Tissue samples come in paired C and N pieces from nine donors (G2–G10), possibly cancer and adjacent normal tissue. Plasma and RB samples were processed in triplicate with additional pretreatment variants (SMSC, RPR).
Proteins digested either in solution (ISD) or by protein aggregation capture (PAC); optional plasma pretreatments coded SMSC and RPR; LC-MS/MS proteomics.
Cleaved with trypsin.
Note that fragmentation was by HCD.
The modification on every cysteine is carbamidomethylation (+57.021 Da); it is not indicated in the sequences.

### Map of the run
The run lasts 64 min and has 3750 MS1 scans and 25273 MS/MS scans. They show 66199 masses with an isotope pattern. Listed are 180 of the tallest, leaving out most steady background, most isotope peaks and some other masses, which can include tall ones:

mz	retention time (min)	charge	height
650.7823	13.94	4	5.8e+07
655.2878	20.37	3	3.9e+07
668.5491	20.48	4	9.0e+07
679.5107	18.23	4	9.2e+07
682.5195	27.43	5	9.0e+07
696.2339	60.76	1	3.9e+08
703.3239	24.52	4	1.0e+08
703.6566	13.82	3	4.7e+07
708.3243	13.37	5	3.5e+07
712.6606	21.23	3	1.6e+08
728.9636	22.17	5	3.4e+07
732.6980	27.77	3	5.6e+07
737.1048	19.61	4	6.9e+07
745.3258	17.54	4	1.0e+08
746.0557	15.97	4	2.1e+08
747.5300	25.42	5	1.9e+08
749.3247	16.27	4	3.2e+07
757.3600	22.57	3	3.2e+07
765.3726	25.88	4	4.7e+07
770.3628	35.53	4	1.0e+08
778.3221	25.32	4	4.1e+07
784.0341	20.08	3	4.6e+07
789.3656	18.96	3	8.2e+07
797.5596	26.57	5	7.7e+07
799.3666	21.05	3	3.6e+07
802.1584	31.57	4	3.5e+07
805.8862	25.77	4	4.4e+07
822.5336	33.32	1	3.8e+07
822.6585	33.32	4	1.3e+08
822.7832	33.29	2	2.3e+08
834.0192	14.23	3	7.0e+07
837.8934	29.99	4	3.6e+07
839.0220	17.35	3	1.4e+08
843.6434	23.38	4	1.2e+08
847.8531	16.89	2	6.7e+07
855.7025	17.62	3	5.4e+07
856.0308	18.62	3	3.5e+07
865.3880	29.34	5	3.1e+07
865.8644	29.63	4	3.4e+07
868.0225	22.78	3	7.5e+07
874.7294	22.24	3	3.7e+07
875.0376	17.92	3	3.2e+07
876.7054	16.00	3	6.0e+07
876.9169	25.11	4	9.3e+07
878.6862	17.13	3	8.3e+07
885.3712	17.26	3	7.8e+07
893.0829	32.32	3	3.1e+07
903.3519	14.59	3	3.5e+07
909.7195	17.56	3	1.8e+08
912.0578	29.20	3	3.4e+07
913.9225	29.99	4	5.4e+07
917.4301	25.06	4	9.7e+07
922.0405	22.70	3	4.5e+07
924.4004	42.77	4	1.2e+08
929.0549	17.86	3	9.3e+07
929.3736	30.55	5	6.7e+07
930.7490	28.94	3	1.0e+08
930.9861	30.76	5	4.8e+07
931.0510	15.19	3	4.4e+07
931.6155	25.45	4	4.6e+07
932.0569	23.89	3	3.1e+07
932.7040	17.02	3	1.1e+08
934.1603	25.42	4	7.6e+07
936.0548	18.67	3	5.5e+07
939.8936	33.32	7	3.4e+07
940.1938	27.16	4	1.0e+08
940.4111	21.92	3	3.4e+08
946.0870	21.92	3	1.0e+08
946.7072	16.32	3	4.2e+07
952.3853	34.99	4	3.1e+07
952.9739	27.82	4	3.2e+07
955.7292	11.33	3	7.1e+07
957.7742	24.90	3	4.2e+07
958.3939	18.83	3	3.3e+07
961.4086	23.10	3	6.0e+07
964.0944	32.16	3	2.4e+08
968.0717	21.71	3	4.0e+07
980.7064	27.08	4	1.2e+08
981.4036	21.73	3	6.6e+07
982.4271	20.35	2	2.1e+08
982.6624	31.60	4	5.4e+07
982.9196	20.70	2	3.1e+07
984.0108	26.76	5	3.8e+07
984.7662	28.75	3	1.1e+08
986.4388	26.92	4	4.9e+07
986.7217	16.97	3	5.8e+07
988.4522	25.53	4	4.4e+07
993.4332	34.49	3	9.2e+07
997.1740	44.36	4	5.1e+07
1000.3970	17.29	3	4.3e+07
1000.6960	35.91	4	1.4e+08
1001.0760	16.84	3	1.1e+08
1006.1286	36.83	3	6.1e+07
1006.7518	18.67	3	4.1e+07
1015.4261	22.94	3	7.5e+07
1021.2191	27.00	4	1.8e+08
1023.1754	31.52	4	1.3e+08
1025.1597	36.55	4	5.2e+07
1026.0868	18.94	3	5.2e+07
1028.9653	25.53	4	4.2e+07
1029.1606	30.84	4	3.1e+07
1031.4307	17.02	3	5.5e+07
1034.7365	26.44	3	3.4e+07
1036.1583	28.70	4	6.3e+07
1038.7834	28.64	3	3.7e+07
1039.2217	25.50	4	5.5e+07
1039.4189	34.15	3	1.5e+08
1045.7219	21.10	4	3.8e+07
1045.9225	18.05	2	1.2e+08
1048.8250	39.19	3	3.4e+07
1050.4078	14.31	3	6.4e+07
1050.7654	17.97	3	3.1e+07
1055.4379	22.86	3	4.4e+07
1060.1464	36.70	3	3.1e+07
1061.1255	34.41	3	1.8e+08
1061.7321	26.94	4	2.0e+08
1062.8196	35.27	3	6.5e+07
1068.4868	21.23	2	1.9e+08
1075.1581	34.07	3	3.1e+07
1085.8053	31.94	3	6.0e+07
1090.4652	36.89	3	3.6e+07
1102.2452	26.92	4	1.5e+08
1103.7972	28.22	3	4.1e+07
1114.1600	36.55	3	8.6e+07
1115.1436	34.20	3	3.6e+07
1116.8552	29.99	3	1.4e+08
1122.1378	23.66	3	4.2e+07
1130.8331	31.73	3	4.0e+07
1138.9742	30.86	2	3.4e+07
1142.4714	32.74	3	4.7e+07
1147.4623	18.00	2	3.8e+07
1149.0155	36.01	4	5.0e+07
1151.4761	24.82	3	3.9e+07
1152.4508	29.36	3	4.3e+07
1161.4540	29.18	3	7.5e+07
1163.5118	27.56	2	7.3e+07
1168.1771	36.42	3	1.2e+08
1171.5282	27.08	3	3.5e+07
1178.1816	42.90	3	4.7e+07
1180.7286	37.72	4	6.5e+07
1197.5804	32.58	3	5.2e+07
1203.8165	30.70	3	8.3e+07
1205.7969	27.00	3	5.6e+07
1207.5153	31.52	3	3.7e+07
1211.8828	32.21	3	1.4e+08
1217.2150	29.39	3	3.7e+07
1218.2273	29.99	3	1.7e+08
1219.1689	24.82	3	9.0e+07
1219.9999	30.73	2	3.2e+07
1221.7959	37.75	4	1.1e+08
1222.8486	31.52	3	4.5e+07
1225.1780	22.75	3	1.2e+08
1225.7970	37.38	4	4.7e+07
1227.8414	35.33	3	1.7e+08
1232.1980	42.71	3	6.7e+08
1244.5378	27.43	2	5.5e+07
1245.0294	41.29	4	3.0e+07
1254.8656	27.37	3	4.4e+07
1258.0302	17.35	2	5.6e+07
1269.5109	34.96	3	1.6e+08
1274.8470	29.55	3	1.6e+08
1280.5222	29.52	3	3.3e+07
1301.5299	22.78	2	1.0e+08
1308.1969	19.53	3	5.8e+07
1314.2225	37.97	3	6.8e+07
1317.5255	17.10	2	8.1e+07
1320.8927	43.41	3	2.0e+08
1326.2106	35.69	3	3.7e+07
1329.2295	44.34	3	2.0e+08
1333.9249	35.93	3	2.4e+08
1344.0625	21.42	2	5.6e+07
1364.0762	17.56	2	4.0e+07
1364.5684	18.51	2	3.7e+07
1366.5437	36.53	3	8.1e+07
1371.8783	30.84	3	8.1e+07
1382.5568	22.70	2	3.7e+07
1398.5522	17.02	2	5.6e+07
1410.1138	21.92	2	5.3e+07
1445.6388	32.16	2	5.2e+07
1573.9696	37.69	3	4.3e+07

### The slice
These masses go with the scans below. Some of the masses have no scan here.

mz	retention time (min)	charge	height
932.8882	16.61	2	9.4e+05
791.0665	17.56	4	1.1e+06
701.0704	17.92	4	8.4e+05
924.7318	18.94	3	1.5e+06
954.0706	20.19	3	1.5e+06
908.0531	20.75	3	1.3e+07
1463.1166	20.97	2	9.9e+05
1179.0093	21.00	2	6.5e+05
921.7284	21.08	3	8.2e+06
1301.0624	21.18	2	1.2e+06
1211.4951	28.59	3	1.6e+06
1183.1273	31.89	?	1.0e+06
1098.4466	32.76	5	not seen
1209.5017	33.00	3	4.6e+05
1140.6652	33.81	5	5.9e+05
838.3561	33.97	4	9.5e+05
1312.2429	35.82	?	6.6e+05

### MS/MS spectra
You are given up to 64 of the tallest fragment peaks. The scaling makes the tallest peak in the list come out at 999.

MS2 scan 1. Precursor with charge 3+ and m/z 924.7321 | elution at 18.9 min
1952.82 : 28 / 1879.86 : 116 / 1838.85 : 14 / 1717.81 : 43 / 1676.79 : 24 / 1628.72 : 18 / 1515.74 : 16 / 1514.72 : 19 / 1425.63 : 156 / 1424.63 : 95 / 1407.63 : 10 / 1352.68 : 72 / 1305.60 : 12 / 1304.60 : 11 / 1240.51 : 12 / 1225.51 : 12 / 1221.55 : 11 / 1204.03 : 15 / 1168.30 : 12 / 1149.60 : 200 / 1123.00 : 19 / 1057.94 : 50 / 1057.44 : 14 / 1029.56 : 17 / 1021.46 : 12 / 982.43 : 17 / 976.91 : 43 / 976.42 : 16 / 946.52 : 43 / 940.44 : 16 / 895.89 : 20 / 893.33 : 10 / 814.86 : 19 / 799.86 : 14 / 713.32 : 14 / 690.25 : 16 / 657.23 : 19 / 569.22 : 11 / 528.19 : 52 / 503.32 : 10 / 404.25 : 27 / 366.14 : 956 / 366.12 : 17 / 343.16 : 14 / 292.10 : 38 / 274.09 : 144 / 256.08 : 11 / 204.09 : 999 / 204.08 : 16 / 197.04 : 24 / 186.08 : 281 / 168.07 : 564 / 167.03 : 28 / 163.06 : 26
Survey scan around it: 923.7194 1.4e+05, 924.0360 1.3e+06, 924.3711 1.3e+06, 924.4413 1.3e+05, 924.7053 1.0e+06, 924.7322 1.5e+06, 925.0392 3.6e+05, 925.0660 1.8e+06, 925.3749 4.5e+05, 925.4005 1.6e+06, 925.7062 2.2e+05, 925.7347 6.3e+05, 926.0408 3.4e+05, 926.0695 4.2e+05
Interpreted peaks: HexNAc at 204.09 | HexHexNAc at 366.14 | HexNAc-2H2O at 168.07 | HexNAc-H2O at 186.08 | Y1 at 1149.60 | Y2 at 1352.68 | Hex2HexNAc at 528.19 | Y0 at 946.52 | y4 at 404.25 | Y4 at 1676.79 | Y3 at 1514.72 | Y5 at 1838.85 | b3 at 343.16 | y5 at 503.32
Assignment: LNDTVGVTK, glycosylated (about 1826 Da of glycan, composition uncertain)
Confidence: probable

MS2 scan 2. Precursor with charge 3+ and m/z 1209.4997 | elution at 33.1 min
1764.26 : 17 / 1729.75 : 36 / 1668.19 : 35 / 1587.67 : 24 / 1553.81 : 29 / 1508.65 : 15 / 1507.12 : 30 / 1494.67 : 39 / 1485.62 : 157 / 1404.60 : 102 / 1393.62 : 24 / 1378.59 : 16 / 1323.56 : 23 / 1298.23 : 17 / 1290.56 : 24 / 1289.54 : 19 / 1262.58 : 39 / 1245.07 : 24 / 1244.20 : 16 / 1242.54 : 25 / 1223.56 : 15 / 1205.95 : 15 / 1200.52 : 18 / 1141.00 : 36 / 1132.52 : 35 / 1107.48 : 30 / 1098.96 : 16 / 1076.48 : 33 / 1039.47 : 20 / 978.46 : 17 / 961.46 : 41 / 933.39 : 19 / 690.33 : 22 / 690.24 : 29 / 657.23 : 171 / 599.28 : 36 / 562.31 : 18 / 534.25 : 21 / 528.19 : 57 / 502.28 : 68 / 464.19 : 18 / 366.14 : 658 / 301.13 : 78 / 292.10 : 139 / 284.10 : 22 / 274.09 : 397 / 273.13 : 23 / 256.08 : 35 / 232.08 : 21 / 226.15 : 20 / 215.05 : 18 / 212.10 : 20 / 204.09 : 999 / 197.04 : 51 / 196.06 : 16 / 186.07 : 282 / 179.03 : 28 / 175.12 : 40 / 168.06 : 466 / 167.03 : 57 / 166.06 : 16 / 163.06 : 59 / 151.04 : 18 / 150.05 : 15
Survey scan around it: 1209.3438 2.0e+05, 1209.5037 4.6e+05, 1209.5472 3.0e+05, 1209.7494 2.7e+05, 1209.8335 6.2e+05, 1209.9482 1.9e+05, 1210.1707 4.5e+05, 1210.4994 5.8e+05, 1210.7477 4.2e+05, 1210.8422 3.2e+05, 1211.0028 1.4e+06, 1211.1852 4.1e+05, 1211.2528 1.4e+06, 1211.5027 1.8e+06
Interpreted peaks: HexNAc at 204.09 | HexHexNAc at 366.14 | HexNAc-2H2O at 168.06 | NeuAc-H2O at 274.09 | HexNAc-H2O at 186.07 | HexHexNAcNeuAc at 657.23 | Y5^2 at 1485.62 | NeuAc at 292.10 | Y4^2 at 1404.60 | y4 at 502.28 | Hex2HexNAc at 528.19 | y8 at 961.46 | y1 at 175.12 | y13 at 1494.67 | y11 at 1262.58 | Y1^2 at 1141.00 | y9 at 1076.48 | Y2^2 at 1242.54 | y12 at 1393.62 | Y3^2 at 1323.56 | Y0^2 at 1039.47
Assignment: EPGSN[+1548.5448]VTMSVDAECVPMVR
Confidence: probable

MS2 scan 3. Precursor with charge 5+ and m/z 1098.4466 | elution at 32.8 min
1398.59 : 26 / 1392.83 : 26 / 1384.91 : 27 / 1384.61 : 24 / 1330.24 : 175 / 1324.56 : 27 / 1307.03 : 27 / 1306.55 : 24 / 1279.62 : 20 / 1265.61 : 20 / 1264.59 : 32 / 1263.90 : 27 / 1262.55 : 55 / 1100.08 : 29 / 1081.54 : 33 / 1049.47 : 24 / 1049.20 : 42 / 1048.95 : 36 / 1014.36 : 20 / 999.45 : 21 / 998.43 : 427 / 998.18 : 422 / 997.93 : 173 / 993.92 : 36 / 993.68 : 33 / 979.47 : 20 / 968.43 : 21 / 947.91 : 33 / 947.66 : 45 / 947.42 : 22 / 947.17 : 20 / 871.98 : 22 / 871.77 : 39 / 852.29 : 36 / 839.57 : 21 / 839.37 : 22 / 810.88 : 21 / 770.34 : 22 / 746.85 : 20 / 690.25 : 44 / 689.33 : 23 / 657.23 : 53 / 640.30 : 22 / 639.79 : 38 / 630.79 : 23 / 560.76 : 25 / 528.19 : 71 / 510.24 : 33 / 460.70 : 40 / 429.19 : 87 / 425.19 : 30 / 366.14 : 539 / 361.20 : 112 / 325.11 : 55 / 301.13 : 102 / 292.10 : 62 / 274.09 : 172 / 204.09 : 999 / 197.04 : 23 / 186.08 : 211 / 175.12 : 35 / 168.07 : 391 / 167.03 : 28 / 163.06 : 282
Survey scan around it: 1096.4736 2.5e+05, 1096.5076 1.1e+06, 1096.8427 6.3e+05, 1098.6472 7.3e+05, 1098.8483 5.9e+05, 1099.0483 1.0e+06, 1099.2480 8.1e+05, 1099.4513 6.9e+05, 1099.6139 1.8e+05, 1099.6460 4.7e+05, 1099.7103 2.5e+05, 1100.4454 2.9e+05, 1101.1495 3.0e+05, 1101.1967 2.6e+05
Interpreted peaks: HexNAc at 204.09 | HexHexNAc at 366.14 | Y1^4 13C2 at 998.43 | Y1^4 13C at 998.18 | HexNAc-2H2O at 168.07 | HexNAc-H2O at 186.08 | Y1^3 at 1330.24 | Y1^4 at 997.93 | y2 at 361.20 | b2 at 301.13 | b3 at 429.19 | Hex2HexNAc at 528.19 | Y0^3 at 1262.55 | Y0^4 13C2 at 947.66 | b8^2 at 460.70 | b12^2 at 639.79 | y1 at 175.12 | b9^2 at 510.24 | Y0^4 13C3 at 947.91 | b7^2 at 425.19 | y22-18^2 at 1324.56 | b10^2 at 560.76 | b12-18^2 at 630.79 | b13^2 at 689.33 | Y0^4 13C at 947.42 | b15^2 at 810.88 | b14^2 at 746.85 | Y0^4 at 947.17
Assignment: YHQPGHEAVTSAVDQLQQEFHCCGSNNSQDWR plus an N-glycan near 1703 Da; its composition is open
Confidence: probable

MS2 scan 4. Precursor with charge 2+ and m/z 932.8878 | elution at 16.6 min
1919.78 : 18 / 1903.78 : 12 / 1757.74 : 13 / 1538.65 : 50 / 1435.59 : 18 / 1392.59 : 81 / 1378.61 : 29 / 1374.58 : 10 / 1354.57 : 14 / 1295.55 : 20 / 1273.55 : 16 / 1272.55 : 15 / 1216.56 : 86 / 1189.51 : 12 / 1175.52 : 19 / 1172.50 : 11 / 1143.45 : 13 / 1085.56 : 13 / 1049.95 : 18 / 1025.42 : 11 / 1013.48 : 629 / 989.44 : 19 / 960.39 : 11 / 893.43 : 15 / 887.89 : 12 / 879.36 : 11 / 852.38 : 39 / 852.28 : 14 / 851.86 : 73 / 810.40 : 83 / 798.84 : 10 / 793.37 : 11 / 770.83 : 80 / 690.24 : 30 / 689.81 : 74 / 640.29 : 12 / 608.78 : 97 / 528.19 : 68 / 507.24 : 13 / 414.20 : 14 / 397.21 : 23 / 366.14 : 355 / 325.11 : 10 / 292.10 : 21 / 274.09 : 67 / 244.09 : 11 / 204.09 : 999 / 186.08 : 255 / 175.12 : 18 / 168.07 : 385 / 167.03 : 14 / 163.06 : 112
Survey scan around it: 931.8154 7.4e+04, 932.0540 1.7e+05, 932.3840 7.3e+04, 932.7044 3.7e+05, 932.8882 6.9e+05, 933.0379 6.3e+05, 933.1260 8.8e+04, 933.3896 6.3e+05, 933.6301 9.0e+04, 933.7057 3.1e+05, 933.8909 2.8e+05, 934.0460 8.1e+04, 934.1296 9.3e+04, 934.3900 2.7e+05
Interpreted peaks: HexNAc at 204.09 | Y1 at 1013.48 | HexNAc-2H2O at 168.07 | HexHexNAc at 366.14 | HexNAc-H2O at 186.08 | Y2^2 at 608.78 | Y2 at 1216.56 | Y0 at 810.40 | Y4^2 at 770.83 | Y3^2 at 689.81 | Y5^2 at 851.86 | Hex2HexNAc at 528.19 | Y3 at 1378.61 | y3 at 397.21 | b4 at 414.20 | Y1^2 at 507.24 | y5 at 640.29 | internal NE at 244.09
Assignment: GINESYK carrying about 1054 Da of N-glycan of unsettled composition
Confidence: probable

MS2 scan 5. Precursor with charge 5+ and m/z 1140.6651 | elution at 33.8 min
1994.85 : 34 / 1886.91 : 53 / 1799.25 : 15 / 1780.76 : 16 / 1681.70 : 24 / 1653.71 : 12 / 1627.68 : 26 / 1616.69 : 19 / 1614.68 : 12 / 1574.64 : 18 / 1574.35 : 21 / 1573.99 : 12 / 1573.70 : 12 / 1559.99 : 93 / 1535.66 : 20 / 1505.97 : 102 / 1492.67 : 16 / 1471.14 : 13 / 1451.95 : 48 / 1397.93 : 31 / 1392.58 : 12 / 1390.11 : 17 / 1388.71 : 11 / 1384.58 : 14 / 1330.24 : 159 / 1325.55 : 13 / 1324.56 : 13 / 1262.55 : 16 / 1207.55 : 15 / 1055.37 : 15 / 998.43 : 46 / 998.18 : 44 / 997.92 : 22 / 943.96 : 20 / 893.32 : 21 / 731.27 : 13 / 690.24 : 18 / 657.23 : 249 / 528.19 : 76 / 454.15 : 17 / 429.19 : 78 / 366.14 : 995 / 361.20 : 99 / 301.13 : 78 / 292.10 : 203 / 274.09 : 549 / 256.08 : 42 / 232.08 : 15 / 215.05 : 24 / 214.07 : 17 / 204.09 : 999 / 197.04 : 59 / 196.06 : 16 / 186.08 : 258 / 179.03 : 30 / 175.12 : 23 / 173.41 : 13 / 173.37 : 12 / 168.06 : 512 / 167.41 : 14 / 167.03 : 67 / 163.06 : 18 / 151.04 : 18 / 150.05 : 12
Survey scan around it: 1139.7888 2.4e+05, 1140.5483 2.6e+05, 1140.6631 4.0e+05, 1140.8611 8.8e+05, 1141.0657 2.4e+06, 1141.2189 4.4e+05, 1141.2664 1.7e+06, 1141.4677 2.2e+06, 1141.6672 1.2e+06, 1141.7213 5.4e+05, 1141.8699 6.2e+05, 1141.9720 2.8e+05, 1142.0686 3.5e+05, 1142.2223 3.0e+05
Interpreted peaks: -
Assignment: not identified

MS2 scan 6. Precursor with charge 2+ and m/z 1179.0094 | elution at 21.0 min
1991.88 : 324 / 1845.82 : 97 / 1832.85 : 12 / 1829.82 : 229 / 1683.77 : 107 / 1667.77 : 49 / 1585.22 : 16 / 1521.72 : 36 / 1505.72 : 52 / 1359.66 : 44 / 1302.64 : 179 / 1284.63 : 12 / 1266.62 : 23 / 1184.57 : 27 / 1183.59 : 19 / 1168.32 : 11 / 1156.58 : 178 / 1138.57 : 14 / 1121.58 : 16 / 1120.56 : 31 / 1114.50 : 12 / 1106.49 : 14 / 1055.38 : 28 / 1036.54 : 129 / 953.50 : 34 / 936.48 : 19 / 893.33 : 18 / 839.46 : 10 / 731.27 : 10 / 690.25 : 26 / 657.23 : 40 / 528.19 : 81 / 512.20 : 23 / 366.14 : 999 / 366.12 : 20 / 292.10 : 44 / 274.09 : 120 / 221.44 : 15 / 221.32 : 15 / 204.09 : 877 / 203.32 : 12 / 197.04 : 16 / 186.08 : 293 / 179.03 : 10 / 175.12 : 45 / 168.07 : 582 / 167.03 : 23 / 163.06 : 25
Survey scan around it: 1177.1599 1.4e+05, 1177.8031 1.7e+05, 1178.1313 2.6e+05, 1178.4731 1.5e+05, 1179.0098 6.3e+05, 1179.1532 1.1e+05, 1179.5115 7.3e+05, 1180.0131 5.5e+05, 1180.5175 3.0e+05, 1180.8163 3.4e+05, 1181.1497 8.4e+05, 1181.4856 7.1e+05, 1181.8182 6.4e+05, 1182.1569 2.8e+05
Interpreted peaks: HexHexNAc at 366.14 | HexNAc at 204.09 | HexNAc-2H2O at 168.07 | HexNAc-H2O at 186.08 | Y1+Fuc at 1302.64 | Y1 at 1156.58 | Y4 at 1683.77 | Y5 at 1845.82 | Hex2HexNAc at 528.19 | Y2+Fuc at 1505.72 | y1 at 175.12 | Y2 at 1359.66 | Y3 at 1521.72 | Y0 at 953.50 | HexHexNAcFuc at 512.20 | y7 at 839.46
Assignment: NTTSYVLR with an N-glycan of about 1404 Da, composition not settled
Confidence: probable

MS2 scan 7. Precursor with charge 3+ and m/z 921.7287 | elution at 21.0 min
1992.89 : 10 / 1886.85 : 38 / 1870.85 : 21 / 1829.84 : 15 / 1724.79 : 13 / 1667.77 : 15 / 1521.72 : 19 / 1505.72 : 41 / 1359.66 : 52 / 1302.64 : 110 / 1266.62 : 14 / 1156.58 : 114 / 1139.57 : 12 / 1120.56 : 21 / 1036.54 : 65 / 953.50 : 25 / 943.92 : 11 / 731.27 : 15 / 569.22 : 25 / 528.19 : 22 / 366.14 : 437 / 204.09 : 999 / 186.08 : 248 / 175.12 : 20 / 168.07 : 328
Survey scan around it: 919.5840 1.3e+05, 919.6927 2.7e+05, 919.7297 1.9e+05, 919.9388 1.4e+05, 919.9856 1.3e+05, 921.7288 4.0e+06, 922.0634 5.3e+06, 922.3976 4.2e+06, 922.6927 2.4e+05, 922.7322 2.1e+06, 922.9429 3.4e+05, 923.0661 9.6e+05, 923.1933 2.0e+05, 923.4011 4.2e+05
Interpreted peaks: -
Assignment: unassigned

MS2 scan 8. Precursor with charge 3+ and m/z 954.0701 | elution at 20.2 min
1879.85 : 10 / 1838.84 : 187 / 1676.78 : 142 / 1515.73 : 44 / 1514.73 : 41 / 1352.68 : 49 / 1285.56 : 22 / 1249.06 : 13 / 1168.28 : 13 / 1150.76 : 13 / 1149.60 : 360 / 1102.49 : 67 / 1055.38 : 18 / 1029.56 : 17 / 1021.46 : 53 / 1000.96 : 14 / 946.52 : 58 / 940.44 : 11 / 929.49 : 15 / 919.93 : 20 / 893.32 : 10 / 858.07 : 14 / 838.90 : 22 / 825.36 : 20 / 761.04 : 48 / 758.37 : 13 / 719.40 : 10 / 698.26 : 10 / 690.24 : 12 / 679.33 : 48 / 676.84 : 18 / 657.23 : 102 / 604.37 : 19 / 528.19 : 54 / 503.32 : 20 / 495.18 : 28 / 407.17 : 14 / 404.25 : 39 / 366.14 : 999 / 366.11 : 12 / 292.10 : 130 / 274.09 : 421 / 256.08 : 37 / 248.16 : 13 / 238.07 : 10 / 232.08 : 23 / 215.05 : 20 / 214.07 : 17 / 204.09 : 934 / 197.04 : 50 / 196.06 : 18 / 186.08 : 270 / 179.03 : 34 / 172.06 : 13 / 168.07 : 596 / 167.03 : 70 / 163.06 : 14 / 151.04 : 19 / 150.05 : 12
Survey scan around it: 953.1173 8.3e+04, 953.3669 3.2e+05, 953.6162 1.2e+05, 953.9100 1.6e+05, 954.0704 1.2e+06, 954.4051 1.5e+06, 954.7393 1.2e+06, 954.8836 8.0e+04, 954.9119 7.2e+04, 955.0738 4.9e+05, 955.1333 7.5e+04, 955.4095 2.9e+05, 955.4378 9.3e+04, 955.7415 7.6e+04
Interpreted peaks: HexHexNAc at 366.14 | HexNAc at 204.09 | HexNAc-2H2O at 168.07 | NeuAc-H2O at 274.09 | Y1 at 1149.60 | HexNAc-H2O at 186.08 | Y5 at 1838.84 | Y4 at 1676.78 | NeuAc at 292.10 | HexHexNAcNeuAc at 657.23 | Y0 at 946.52 | Hex2HexNAc at 528.19 | Y2 at 1352.68 | Y3 13C at 1515.73 | Y3 at 1514.73 | y4 at 404.25 | Y4^2 at 838.90 | y5 at 503.32 | Y5^2 at 919.93 | y6 at 604.37 | Y2^2 at 676.84 | y2 at 248.16 | y7 at 719.40
Assignment: LN[+1913.6770]DTVGVTK
Confidence: probable

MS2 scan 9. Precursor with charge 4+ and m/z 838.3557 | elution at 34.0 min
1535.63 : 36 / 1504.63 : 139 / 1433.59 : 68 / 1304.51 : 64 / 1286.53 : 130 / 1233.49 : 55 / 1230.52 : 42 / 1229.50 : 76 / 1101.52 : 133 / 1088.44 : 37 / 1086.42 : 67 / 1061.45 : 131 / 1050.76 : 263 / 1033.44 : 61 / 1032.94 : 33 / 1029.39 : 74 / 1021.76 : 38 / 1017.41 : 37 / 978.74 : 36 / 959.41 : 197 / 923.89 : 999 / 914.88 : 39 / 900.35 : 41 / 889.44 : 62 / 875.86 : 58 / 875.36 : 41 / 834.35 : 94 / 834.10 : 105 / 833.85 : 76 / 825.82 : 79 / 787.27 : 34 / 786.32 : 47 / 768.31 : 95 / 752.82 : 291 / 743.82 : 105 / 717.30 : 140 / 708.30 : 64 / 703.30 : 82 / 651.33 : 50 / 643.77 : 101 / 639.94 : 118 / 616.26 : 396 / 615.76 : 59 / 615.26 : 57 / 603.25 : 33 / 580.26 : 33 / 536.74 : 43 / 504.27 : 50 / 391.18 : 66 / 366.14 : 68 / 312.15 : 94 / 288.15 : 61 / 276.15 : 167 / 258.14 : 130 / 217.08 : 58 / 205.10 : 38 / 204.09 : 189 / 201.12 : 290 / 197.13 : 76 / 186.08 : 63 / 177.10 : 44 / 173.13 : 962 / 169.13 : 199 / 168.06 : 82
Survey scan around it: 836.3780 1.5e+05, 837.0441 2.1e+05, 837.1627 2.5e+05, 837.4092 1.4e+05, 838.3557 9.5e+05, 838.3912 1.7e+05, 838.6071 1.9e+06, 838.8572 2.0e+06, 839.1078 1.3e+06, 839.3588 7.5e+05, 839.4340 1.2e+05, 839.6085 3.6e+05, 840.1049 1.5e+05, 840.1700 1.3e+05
Interpreted peaks: y16^2 at 923.89 | a2 at 173.13 | y16^3 at 616.26 | b14^2 at 752.82 | b2 at 201.12 | y28^3 at 1050.76 | internal PV-28 at 169.13 | y17^2 at 959.41 | y2 at 276.15 | b13^2 at 717.30 | b14 at 1504.63 | y9 at 1101.52 | y19^2 at 1061.45 | b12 at 1286.53 | y2-18 at 258.14 | y17^3 at 639.94 | precursor-17^4 at 834.10 | b14-18^2 at 743.82 | b12^2 at 643.77 | y13^2 at 768.31 | precursor-17^4 13C at 834.35 | internal PVD at 312.15 | y14^2 at 825.82 | b11 at 1229.50 | precursor-18^4 at 833.85 | internal PV at 197.13 | b13 at 1433.59 | y3 at 391.18 | b13-18^2 at 708.30 | y7 at 889.44 | y18^2 13C at 1033.44 | b3 at 288.15 | b11^2 13C at 615.76 | internal SE at 217.08 | y15^2 13C at 875.86 | b11^2 at 615.26 | y5 at 651.33 | y4 at 504.27 | internal GF-28 at 177.10 | y15^2 at 875.36 | y16-18^2 at 914.88 | internal GF at 205.10 | y27^3 at 1021.76 | y26^3 at 978.74 | y13 at 1535.63 | y18^2 at 1032.94
Assignment: SLSEADSHCLEGFAPVDGCGCPDHTFLDEK
Confidence: confident

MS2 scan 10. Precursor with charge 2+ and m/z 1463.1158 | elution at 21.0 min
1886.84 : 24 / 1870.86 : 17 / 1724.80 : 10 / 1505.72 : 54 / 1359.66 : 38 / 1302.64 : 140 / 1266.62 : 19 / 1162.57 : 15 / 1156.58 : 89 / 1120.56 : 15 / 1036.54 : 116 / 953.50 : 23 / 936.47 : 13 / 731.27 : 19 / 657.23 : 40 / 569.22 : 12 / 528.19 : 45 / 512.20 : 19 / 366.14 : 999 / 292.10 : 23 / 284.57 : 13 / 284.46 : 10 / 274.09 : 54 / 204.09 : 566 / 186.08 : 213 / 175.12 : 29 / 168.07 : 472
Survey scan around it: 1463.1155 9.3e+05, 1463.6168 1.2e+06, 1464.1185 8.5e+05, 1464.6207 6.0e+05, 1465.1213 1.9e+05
Interpreted peaks: -
Assignment: no reliable match

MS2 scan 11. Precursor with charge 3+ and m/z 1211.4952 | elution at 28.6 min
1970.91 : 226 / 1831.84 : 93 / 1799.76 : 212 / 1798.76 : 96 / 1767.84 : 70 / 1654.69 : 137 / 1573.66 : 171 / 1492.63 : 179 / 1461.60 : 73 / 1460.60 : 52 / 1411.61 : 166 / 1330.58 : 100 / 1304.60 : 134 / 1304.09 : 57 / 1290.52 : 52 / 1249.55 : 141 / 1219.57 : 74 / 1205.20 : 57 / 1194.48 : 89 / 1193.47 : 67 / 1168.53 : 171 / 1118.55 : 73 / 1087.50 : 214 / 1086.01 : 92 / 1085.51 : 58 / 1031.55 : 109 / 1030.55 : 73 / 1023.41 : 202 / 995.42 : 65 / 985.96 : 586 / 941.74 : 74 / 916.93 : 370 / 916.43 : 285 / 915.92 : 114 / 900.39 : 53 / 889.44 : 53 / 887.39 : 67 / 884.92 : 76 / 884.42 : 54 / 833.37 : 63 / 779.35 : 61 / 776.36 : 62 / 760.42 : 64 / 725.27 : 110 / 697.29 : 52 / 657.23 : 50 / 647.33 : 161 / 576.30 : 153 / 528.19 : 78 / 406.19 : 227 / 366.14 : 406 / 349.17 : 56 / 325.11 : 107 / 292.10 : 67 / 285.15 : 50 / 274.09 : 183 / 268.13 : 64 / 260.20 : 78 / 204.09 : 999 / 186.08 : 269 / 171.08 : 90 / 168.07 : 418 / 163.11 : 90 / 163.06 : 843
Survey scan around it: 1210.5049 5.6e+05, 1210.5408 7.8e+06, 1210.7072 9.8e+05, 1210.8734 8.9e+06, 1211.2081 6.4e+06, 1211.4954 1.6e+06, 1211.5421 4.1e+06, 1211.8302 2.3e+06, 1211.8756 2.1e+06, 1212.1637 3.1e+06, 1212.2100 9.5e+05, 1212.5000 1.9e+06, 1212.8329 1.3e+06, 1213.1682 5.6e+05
Interpreted peaks: HexNAc at 204.09 | Y1^2 at 985.96 | HexNAc-2H2O at 168.07 | HexHexNAc at 366.14 | HexNAc-H2O at 186.08 | Y1 at 1970.91 | Y2^2 at 1087.50 | Y3^2 at 1168.53 | Y4^2 at 1249.55 | Y5^2 at 1330.58 | Hex2HexNAc at 528.19 | y2 at 260.20 | Y0^2 13C at 884.92 | y10 at 1118.55 | Y0 at 1767.84 | Y5^3 at 887.39 | Y4^3 at 833.37 | Y3^3 at 779.35 | Y0^2 at 884.42 | y7 at 889.44
Assignment: VYCNLSAAHTFEDLK plus an N-glycan near 1865 Da; its composition is open
Confidence: probable

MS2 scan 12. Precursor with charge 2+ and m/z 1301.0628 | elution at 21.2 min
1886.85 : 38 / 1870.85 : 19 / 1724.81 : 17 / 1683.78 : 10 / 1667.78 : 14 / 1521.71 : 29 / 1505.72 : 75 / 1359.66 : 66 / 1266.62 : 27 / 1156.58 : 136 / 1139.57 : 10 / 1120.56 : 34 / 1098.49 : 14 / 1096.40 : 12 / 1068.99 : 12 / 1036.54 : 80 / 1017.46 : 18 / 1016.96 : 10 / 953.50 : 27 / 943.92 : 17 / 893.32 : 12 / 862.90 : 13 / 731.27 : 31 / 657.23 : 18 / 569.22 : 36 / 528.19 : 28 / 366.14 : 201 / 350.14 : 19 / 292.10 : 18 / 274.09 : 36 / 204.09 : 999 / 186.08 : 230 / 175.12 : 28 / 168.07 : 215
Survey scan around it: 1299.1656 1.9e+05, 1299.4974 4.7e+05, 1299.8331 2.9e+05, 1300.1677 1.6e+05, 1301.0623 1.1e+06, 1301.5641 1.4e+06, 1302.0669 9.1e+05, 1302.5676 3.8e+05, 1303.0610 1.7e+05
Interpreted peaks: -
Assignment: no peptide assigned

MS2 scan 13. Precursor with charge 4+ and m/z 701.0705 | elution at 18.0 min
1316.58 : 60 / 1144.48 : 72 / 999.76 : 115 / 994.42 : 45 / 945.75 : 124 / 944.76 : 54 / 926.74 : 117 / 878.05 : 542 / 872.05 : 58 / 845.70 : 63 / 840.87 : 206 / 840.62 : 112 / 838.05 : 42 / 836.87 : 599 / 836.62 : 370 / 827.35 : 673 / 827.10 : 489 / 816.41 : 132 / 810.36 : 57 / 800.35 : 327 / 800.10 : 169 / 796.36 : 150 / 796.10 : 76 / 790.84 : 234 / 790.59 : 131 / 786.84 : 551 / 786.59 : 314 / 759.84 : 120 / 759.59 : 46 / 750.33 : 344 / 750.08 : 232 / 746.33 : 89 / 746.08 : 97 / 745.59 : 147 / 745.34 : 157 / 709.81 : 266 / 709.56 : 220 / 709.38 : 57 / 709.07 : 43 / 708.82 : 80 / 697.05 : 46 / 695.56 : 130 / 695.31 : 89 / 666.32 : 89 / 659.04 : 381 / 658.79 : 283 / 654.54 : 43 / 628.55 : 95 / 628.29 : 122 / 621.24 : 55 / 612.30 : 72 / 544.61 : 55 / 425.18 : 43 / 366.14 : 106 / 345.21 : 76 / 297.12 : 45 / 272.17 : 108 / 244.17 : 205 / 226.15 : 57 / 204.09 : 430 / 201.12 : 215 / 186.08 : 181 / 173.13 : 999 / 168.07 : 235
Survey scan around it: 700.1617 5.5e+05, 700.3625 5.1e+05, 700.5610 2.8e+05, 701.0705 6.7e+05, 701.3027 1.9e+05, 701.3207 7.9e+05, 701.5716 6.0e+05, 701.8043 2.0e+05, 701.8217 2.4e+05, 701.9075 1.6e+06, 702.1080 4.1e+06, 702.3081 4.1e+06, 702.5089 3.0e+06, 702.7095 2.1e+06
Interpreted peaks: -
Assignment: unknown

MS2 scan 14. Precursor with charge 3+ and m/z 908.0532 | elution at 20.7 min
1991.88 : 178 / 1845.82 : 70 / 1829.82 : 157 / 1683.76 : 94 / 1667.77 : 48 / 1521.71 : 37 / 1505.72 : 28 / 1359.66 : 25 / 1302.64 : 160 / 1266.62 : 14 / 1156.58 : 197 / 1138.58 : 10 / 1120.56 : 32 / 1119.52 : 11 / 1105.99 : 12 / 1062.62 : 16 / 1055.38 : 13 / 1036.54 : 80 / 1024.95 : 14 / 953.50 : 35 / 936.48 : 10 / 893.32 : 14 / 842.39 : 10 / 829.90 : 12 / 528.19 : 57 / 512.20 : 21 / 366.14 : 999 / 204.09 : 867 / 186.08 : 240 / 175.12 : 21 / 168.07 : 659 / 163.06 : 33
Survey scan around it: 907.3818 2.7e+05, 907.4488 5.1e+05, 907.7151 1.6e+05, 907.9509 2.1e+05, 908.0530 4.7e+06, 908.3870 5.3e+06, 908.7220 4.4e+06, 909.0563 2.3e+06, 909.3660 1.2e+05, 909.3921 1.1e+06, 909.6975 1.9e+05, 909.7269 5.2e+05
Interpreted peaks: -
Assignment: not identified

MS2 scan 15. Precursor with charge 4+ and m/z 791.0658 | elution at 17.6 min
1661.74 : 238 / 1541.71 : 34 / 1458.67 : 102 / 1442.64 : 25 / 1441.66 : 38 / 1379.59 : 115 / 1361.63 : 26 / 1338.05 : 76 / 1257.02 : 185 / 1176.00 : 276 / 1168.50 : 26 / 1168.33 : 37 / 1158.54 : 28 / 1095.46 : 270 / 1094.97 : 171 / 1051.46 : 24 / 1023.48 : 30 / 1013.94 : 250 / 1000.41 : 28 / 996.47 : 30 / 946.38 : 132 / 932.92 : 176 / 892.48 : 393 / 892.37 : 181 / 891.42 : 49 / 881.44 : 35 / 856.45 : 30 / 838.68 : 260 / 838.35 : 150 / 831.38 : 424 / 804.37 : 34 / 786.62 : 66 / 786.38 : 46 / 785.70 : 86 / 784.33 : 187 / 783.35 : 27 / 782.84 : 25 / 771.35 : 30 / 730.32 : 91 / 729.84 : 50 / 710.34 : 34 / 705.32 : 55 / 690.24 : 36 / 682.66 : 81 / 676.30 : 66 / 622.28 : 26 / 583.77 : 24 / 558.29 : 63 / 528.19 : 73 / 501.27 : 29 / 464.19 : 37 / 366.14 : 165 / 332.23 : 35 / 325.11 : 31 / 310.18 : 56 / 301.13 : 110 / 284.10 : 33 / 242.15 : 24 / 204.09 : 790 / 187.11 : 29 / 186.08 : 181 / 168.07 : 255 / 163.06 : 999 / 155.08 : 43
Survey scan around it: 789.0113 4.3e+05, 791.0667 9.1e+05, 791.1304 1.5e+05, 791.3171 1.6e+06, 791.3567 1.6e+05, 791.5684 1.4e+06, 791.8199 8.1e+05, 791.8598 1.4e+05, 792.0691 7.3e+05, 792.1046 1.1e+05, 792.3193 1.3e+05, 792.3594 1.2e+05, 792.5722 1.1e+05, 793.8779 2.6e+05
Interpreted peaks: HexNAc at 204.09 | Y1^2 at 831.38 | Y5^2 at 1176.00 | Y4^2 13C at 1095.46 | HexNAc-2H2O at 168.07 | Y3^2 at 1013.94 | Y1 at 1661.74 | Y5^3 at 784.33 | HexNAc-H2O at 186.08 | Y2^2 at 932.92 | Y4^2 at 1094.97 | HexHexNAc at 366.14 | b2 at 301.13 | Y0 at 1458.67 | Y4^3 at 730.32 | Hex2HexNAc at 528.19 | Y3^3 at 676.30 | y5-18 at 558.29 | Y0^2 at 729.84 | b3 at 464.19 | y8 at 881.44 | y3 at 332.23 | y10 at 1158.54 | Y2^3 at 622.28
Assignment: YHYN[+1702.5813]GTFEDGKK
Confidence: probable

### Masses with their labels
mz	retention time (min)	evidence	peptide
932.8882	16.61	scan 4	GINESYK, glycosylated (about 1054 Da of glycan, composition uncertain)
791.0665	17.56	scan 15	YHYN[+1702.5813]GTFEDGKK
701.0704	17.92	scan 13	not assigned
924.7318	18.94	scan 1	LNDTVGVTK carrying about 1826 Da of N-glycan of unsettled composition
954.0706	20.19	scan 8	LN[+1913.6770]DTVGVTK
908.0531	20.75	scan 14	not assigned
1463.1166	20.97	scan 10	not assigned
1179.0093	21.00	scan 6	NTTSYVLR plus an N-glycan near 1404 Da; its composition is open
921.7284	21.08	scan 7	not assigned
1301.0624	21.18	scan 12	not assigned
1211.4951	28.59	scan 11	VYCNLSAAHTFEDLK, glycosylated (about 1865 Da of glycan, composition uncertain)
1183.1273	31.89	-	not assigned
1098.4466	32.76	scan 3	YHQPGHEAVTSAVDQLQQEFHCCGSNNSQDWR with an N-glycan of about 1703 Da, composition not settled
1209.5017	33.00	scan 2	EPGSN[+1548.5448]VTMSVDAECVPMVR
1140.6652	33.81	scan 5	not assigned
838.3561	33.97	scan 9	SLSEADSHCLEGFAPVDGCGCPDHTFLDEK
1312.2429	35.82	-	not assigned